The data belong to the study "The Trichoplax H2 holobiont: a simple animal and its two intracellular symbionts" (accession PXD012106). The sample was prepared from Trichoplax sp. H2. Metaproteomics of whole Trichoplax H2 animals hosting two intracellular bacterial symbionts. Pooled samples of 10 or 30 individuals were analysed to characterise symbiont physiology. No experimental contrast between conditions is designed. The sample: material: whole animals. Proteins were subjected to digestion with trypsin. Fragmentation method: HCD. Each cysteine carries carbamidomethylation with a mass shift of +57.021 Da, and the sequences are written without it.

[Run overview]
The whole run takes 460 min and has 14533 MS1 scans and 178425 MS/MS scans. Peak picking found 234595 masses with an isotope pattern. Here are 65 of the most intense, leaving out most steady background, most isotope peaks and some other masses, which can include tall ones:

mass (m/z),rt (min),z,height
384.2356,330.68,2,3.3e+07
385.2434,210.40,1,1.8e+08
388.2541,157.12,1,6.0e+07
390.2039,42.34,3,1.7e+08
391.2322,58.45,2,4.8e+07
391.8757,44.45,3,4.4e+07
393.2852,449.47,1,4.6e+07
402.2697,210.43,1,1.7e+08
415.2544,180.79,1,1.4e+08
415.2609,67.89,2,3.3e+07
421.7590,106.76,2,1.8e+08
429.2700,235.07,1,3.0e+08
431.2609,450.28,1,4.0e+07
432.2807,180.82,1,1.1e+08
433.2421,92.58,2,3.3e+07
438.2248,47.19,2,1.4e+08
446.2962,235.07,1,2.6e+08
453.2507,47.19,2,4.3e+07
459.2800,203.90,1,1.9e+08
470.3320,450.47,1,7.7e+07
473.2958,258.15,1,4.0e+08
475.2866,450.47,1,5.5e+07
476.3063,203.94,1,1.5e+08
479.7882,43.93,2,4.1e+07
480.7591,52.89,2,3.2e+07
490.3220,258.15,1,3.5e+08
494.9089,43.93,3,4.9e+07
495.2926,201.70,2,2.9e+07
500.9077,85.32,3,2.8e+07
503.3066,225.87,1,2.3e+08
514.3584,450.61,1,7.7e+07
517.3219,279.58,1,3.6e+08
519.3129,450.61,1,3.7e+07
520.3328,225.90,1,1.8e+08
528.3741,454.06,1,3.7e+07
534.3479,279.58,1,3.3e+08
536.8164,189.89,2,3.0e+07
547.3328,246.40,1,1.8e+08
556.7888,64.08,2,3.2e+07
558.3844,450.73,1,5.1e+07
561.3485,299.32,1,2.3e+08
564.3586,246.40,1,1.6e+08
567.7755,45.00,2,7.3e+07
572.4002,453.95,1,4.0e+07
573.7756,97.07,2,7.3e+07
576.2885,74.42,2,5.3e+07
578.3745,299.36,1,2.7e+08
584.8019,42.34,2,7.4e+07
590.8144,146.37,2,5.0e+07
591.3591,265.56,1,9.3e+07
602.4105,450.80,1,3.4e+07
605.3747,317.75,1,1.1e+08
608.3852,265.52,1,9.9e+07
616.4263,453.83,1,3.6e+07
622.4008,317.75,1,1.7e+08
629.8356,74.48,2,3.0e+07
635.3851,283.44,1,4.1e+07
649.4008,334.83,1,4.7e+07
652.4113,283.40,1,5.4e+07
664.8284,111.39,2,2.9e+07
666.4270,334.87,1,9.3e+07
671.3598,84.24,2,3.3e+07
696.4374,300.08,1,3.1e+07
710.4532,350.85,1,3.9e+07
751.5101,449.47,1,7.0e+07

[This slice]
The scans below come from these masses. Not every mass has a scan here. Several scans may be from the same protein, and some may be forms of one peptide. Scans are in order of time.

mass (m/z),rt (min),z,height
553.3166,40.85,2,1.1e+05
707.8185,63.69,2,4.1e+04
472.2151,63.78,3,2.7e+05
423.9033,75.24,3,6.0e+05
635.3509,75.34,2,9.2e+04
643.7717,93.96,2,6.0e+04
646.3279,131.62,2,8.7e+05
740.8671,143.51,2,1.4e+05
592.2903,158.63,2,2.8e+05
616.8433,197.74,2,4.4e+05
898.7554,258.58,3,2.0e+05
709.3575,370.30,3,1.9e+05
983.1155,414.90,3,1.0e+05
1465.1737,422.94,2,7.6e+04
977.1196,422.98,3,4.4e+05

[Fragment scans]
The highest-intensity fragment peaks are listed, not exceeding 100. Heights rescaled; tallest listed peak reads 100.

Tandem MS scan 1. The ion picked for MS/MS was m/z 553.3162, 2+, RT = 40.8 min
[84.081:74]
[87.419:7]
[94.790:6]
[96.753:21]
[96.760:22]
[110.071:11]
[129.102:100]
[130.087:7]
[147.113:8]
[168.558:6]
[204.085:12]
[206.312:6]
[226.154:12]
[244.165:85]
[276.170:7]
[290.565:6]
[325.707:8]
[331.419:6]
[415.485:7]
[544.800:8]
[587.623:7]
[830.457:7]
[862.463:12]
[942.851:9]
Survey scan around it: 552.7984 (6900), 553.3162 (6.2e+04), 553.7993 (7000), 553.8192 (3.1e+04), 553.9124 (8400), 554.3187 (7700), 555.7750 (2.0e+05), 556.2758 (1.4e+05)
Candidates, best first:
1) KFKEETVPK - fairly high, 90%
From: glutathione transferase (TRIADDRAFT_63522, B3RM22, Trichoplax adhaerens)
Peak identities: 147.113 y1 +K; 244.165 y2 +P; 830.457 y7; 276.170 b2 +KF; 862.463 b7; 129.102 y1-H2O; 130.087 y1-NH3; 226.154 y2-H2O; 544.800 precursor-NH3++; 84.081 Imm-K-NH3

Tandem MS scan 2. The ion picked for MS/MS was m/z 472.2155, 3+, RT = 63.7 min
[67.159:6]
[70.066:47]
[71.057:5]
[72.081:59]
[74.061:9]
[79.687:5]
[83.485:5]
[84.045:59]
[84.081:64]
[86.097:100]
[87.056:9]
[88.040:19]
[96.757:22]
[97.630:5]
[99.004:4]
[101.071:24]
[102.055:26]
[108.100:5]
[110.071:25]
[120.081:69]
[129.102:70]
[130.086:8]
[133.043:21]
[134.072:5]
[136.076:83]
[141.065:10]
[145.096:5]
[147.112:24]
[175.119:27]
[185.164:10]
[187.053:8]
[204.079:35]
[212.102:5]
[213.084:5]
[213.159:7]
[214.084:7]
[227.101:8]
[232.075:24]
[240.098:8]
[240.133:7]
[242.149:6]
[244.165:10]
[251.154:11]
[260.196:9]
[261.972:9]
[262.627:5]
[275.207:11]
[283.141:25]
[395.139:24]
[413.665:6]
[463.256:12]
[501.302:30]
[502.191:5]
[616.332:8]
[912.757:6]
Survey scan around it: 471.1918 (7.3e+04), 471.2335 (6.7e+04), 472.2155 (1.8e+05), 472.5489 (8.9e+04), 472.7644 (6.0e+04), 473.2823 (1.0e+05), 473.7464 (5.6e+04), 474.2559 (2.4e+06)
Candidates, best first:
1) CAYFEQDPEKK - high, 99%
From: glutathione transferase (TRIADDRAFT_63522, B3RM22, Trichoplax adhaerens)
Peak identities: 147.112 y1 +K; 74.061 y1++; 275.207 y2 +K; 501.302 y4 +PE; 251.154 y4++; 616.332 y5 +D; 232.075 b2 +CA; 395.139 b3 +Y; 129.102 y1-H2O; 130.086 y1-NH3; 242.149 y4-H2O++; 133.043 a1; 204.079 a2; 70.066 Imm-P; 84.045 Imm-E-H2O; 84.081 Imm-K-NH3; 88.040 Imm-D; 101.071 Imm-Q; 102.055 Imm-E; 120.081 Imm-F; 136.076 Imm-Y

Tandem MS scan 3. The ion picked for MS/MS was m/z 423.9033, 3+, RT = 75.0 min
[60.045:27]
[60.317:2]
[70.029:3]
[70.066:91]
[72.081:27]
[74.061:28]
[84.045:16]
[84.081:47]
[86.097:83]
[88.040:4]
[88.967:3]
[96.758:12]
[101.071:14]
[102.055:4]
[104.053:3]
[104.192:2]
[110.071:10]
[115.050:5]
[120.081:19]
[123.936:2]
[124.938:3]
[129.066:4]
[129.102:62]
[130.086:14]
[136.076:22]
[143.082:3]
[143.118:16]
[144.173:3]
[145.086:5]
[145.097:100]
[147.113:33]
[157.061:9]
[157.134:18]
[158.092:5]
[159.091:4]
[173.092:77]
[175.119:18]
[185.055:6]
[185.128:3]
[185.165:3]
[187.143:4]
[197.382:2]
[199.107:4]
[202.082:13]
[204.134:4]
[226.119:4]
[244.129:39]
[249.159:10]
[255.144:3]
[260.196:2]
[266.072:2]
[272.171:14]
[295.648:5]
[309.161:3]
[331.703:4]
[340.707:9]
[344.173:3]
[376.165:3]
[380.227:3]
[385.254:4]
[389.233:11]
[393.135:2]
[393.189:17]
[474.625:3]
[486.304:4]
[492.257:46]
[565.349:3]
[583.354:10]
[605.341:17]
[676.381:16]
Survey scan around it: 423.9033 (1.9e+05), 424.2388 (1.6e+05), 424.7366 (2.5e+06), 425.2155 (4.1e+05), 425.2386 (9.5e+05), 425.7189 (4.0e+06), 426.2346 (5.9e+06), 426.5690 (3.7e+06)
Candidates, best first:
1) SNYKPPPTIPR - high, 99%
From: Radial spokehead-like protein (TRIADDRAFT_61253, B3SAG7, Trichoplax adhaerens)
Peak identities: 175.119 y1 +R; 272.171 y2 +P; 385.254 y3 +I; 486.304 y4 +T; 583.354 y5 +P; 340.707 y6++ +P; 389.233 y7++ +P; 202.082 b2 +SN; 295.648 b5++ +YKP; 344.173 b6++ +P; 158.092 y1-NH3; 255.144 y2-NH3; 565.349 y5-H2O; 331.703 y6-H2O++; 380.227 y7-H2O++; 185.055 b2-NH3; 60.045 a1; 70.066 Imm-P; 74.061 Imm-T; 84.081 Imm-K-NH3; 86.097 Imm-L/I; 136.076 Imm-Y
Probable second peptide in the scan: TAAIVMSR (2+), giving 173.092 b2; 244.129 b3; 393.189 y3; 492.257 y4; 605.341 y5; 676.381 y6

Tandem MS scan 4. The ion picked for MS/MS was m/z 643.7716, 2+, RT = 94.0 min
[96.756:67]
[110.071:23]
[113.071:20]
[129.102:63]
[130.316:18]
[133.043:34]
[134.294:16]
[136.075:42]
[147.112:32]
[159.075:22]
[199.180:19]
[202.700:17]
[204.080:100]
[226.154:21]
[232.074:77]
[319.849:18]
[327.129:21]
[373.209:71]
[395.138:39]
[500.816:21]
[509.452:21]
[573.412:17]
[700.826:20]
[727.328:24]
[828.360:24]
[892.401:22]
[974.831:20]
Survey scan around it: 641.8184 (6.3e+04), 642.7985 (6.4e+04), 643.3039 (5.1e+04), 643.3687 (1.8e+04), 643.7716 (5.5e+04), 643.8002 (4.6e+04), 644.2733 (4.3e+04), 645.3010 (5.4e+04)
Against scan 2, the neutral mass is about 128.10 Da lighter. Shared peaks include scan 2's b2, b3 and y1. Moved by the same mass: that scan's y4 to 373.209 (y3 here).
Candidates, best first:
1) CAYFEQDPEK - fairly high, 90%
From: glutathione transferase (TRIADDRAFT_63522, B3RM22, Trichoplax adhaerens)
Peak identities: 147.112 y1 +K; 373.209 y3 +PE; 892.401 y7; 232.074 b2 +CA; 395.138 b3 +Y; 129.102 y1-H2O; 727.328 y6-H2O; 133.043 a1; 204.080 a2; 136.075 Imm-Y

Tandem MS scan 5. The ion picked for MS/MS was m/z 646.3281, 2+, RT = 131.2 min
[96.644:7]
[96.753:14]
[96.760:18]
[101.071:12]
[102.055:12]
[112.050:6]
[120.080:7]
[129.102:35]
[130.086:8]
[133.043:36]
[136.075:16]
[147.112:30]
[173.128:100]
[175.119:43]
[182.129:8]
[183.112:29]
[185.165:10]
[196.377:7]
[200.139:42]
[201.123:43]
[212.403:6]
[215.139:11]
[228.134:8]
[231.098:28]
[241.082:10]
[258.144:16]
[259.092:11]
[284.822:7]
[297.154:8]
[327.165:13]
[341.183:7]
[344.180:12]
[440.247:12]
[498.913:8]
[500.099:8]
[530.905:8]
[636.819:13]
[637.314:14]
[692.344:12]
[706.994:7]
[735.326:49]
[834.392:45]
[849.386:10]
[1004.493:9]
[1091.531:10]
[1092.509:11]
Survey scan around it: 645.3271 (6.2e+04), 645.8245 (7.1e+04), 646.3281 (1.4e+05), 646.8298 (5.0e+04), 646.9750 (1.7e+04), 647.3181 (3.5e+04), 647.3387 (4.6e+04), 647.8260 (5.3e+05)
Candidates, best first:
1) TVSGLVGDVSSDR - fairly high, 90%
From: glutathione transferase (TRIADDRAFT_63522, B3RM22, Trichoplax adhaerens)
Peak identities: 175.119 y1 +R; 735.326 y7; 834.392 y8 +V; 1004.493 y10 +GL; 1091.531 y11 +S; 201.123 b2 +TV; 183.112 b2-H2O; 327.165 b4-H2O; 440.247 b5-H2O; 173.128 a2; 258.144 internal SGL

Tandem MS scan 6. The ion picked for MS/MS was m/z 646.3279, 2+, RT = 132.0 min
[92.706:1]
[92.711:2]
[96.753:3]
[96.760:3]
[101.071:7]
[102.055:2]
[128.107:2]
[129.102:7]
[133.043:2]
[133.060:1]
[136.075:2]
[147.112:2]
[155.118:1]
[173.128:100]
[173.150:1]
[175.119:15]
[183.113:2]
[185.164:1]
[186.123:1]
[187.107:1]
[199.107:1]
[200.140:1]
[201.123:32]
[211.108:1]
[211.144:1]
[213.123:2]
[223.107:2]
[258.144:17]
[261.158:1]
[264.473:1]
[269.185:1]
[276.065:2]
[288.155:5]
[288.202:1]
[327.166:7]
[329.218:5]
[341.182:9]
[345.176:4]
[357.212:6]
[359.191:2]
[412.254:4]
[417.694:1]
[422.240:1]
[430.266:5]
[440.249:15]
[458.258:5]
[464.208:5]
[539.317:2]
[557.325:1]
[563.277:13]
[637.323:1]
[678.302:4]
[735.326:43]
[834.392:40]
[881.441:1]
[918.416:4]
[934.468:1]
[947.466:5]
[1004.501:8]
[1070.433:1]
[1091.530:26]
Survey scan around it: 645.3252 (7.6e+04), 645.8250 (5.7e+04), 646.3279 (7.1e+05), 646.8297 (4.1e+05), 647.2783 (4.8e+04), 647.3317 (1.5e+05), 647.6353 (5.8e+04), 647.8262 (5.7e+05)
Same precursor as scan 5. Shared peaks include scan 5's b2, y1, y7, y8, y10 and y11.
Candidates, best first:
1) TVSGLVGDVSSDR - high, 99%
From: glutathione transferase (TRIADDRAFT_63522, B3RM22, Trichoplax adhaerens)
Peak identities: 175.119 y1 +R; 464.208 y4 +SSD; 563.277 y5 +V; 678.302 y6 +D; 735.326 y7 +G; 834.392 y8 +V; 417.694 y8++; 947.466 y9 +L; 1004.501 y10 +G; 1091.530 y11 +S; 201.123 b2 +TV; 288.155 b3 +S; 345.176 b4 +G; 458.258 b5 +L; 557.325 b6 +V; 183.113 b2-H2O; 327.166 b4-H2O; 440.249 b5-H2O; 539.317 b6-H2O; 173.128 a2; 430.266 a5; 637.323 precursor-H2O++; 187.107 internal VS; 258.144 internal SGL; 357.212 internal VSGL

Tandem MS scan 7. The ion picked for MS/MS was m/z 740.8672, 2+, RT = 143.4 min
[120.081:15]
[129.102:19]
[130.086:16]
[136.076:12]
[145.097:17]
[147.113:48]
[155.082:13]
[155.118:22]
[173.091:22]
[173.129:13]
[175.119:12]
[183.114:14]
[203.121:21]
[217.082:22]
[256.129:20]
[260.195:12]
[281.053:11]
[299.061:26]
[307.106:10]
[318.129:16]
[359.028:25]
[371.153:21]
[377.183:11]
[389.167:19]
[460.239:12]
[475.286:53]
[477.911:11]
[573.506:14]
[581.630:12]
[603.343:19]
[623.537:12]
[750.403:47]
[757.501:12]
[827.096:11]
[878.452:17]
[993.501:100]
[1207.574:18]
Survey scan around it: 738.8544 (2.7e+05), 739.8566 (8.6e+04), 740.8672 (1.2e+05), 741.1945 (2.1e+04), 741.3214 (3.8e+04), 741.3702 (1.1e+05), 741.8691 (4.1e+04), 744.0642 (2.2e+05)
Candidates, best first:
1) ATTDVDQFQSQLK - high, 99%
From: Uncharacterized protein (TRIADDRAFT_51365, B3RIT9, Trichoplax adhaerens)
Peak identities: 147.113 y1 +K; 260.195 y2 +L; 475.286 y4 +SQ; 603.343 y5 +Q; 750.403 y6 +F; 993.501 y8 +DQ; 1207.574 y10 +DV; 173.091 b2 +AT; 389.167 b4 +TD; 129.102 y1-H2O; 130.086 y1-NH3; 155.082 b2-H2O; 256.129 b3-H2O; 371.153 b4-H2O; 145.097 a2; 217.082 internal TD; 318.129 internal TTD; 120.081 Imm-F

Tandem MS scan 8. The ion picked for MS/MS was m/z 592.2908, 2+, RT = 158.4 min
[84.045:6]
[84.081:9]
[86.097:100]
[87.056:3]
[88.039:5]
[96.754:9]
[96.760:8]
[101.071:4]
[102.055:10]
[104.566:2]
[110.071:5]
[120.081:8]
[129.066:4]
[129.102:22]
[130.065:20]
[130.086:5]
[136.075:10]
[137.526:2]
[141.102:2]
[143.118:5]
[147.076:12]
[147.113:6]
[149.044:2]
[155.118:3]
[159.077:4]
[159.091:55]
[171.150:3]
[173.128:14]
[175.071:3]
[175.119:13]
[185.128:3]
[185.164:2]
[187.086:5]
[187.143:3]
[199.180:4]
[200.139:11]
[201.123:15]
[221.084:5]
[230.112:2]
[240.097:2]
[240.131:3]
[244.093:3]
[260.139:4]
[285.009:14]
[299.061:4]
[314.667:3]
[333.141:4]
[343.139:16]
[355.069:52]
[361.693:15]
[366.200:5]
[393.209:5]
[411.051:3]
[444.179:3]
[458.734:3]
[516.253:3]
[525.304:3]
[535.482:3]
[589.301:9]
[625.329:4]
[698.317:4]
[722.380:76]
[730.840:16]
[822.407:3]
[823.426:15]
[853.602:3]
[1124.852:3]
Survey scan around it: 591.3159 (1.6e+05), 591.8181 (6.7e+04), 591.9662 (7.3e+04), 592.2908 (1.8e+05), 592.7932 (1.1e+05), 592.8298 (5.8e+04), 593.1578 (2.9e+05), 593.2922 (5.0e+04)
Candidates, best first:
1) SSWTPYLSSR - high, 99%
From: Radial spokehead-like protein (TRIADDRAFT_61253, B3SAG7, Trichoplax adhaerens)
Peak identities: 175.119 y1 +R; 625.329 y5; 722.380 y6 +P; 361.693 y6++; 823.426 y7 +T; 175.071 b2 +SS; 343.139 b3-H2O; 147.076 a2; 173.128 internal LS-CO; 201.123 internal LS; 86.097 Imm-L/I; 136.075 Imm-Y; 159.091 Imm-W

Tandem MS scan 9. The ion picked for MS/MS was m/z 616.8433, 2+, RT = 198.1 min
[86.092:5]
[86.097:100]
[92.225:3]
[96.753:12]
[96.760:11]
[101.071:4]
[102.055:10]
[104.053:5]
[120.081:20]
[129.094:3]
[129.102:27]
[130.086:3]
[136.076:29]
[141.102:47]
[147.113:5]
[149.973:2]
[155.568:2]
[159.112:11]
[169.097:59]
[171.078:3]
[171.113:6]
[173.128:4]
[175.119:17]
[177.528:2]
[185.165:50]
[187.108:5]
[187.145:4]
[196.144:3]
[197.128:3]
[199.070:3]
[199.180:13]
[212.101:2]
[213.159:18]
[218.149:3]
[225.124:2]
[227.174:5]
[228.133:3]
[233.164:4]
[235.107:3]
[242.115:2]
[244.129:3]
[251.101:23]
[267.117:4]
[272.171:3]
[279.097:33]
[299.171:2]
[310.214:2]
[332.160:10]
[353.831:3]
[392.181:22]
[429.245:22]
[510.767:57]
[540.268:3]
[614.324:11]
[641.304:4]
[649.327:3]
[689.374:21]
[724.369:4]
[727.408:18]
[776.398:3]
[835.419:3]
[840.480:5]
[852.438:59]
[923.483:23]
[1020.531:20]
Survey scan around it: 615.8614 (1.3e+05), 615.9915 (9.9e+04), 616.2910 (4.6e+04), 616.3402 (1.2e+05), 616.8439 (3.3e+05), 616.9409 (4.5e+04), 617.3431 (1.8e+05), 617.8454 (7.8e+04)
Candidates, best first:
1) LVPAYACAVLR - high, 98%
From: Radial spokehead-like protein (TRIADDRAFT_61253, B3SAG7, Trichoplax adhaerens)
Peak identities: 175.119 y1 +R; 689.374 y6; 852.438 y7 +Y; 923.483 y8 +A; 1020.531 y9 +P; 510.767 y9++; 213.159 b2 +LV; 310.214 b3 +P; 835.419 y7-NH3; 185.165 a2; 141.102 internal PA-CO; 169.097 internal PA; 171.113 internal AV; 197.128 internal VP; 235.107 internal AY; 332.160 internal PAY; 86.097 Imm-L/I; 136.076 Imm-Y

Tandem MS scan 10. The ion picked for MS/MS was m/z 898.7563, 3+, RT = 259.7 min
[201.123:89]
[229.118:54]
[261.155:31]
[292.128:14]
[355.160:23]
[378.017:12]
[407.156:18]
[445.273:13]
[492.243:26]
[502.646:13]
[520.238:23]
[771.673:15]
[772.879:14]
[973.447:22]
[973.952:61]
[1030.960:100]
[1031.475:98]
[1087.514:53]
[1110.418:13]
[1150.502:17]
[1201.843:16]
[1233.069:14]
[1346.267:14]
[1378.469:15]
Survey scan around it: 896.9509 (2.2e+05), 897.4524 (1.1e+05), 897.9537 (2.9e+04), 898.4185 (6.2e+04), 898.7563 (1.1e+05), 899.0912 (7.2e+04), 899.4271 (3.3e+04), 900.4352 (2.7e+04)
Candidates, best first: none found

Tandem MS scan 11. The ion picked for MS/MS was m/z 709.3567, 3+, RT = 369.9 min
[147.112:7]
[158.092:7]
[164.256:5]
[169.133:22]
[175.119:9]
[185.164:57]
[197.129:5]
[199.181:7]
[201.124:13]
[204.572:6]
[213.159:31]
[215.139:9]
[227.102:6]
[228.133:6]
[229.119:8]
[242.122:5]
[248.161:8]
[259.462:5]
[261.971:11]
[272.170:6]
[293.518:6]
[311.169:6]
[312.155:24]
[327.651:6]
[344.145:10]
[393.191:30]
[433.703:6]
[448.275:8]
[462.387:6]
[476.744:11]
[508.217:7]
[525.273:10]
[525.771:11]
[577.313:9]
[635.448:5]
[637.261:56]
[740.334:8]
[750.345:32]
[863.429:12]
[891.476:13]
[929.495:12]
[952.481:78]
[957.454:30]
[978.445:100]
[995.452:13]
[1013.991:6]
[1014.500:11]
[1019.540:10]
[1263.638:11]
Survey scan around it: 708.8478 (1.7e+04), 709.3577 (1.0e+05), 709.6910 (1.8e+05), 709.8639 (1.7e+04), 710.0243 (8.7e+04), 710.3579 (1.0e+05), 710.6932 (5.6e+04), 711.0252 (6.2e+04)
Candidates, best first:
1) VLNERPENPVDILEDMSR - high, 99%
From: Radial spokehead-like protein (TRIADDRAFT_61253, B3SAG7, Trichoplax adhaerens)
Peak identities: 175.119 y1 +R; 393.191 y3 +MS; 508.217 y4 +D; 637.261 y5 +E; 750.345 y6 +L; 863.429 y7 +I; 978.445 y8 +D; 957.454 y16++; 1013.991 y17++ +L; 213.159 b2 +VL; 952.481 b8; 476.744 b8++; 525.273 b9++ +P; 1263.638 b11 +VD; 158.092 y1-NH3; 185.164 a2; 169.133 internal PV-CO; 197.129 internal PV; 201.124 internal DI-CO; 227.102 internal PE; 228.133 internal LN; 229.119 internal DI; 311.169 internal NPV; 312.155 internal PVD; 525.771 b9++ isotope; 1014.500 y17++ isotope

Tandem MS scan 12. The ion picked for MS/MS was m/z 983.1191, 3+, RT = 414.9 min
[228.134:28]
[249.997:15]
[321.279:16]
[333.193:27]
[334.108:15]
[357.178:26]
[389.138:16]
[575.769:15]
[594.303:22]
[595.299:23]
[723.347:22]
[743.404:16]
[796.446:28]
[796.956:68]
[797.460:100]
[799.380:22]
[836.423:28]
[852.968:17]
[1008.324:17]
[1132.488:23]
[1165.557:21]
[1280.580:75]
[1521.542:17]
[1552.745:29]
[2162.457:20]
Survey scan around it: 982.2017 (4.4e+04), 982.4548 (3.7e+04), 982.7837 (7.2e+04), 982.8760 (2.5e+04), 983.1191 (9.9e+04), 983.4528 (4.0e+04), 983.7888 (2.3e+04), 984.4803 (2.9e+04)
Candidates, best first:
1) NLEEEALADM(ox)YVSAIDDDVLENFWK at M+2 - fairly high, 90%
From: glutathione transferase (TRIADDRAFT_63522, B3RM22, Trichoplax adhaerens)
Peak identities: 333.193 y2 +WK; 594.303 y4 +NF; 723.347 y5 +E; 836.423 y6 +L; 1165.557 y9 +DDV; 1280.580 y10 +D; 228.134 b2 +NL; 357.178 b3 +E; 799.380 b7; 1132.488 b10 +ADM(ox); 334.108 internal ADM(ox)

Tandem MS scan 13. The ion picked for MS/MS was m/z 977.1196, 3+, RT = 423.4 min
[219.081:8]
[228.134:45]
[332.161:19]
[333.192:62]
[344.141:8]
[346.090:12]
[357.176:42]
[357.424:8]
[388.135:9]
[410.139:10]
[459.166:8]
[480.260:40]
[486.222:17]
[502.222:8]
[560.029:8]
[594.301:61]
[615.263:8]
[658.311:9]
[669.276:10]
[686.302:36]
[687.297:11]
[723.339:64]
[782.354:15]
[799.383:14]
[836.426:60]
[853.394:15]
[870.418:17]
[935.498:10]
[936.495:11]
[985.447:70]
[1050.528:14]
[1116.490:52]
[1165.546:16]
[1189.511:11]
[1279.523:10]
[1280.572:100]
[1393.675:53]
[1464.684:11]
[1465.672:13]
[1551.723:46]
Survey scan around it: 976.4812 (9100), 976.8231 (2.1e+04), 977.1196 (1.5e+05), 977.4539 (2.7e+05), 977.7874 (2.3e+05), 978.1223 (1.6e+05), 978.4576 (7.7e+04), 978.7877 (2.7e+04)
Candidates, best first:
1) NLEEEALADMYVSAIDDDVLENFWK - high, 99%
From: glutathione transferase (TRIADDRAFT_63522, B3RM22, Trichoplax adhaerens)
Peak identities: 333.192 y2 +WK; 480.260 y3 +F; 594.301 y4 +N; 723.339 y5 +E; 836.426 y6 +L; 935.498 y7 +V; 1050.528 y8 +D; 1165.546 y9 +D; 1280.572 y10 +D; 1393.675 y11 +I; 1464.684 y12 +A; 1551.723 y13 +S; 228.134 b2 +NL; 357.176 b3 +E; 486.222 b4 +E; 615.263 b5 +E; 686.302 b6 +A; 799.383 b7 +L; 870.418 b8 +A; 985.447 b9 +D; 1116.490 b10 +M; 1465.672 b13 +YVS; 669.276 b6-NH3; 782.354 b7-NH3; 853.394 b8-NH3; 346.090 internal DDD; 388.135 internal EEE; 410.139 internal DMY; 936.495 y7 isotope

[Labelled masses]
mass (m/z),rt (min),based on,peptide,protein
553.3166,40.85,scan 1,KFKEETVPK,glutathione transferase (B3RM22)
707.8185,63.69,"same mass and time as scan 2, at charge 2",CAYFEQDPEKK,glutathione transferase (B3RM22)
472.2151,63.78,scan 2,CAYFEQDPEKK,glutathione transferase (B3RM22)
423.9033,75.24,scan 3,SNYKPPPTIPR,Radial spokehead-like protein (B3SAG7)
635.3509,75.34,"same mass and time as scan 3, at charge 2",SNYKPPPTIPR,Radial spokehead-like protein (B3SAG7)
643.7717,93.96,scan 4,CAYFEQDPEK,glutathione transferase (B3RM22)
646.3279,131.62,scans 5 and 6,TVSGLVGDVSSDR,glutathione transferase (B3RM22)
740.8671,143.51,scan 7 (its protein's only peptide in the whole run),ATTDVDQFQSQLK,Uncharacterized protein (B3RIT9) (rests on one peptide)
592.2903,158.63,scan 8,SSWTPYLSSR,Radial spokehead-like protein (B3SAG7)
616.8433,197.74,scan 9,LVPAYACAVLR,Radial spokehead-like protein (B3SAG7)
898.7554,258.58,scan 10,not assigned,-
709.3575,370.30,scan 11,VLNERPENPVDILEDMSR,Radial spokehead-like protein (B3SAG7)
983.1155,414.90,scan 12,NLEEEALADM(ox)YVSAIDDDVLENFWK at M+2,glutathione transferase (B3RM22)
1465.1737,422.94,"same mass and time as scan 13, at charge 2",NLEEEALADMYVSAIDDDVLENFWK,glutathione transferase (B3RM22)
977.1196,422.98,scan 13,NLEEEALADMYVSAIDDDVLENFWK,glutathione transferase (B3RM22)

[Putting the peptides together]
- Scans 1, 2, 4, 5, 6, 12 and 13: 5 peptides of glutathione transferase (TRIADDRAFT_63522, B3RM22, Trichoplax adhaerens). These scans cover residues 80-115, 121-129 and 164-176 of its 202 residues.
- Scans 3, 8, 9 and 11: 4 peptides of Radial spokehead-like protein (TRIADDRAFT_61253, B3SAG7, Trichoplax adhaerens). These scans cover residues 44-61, 218-228 and 415-435 of its 526 residues.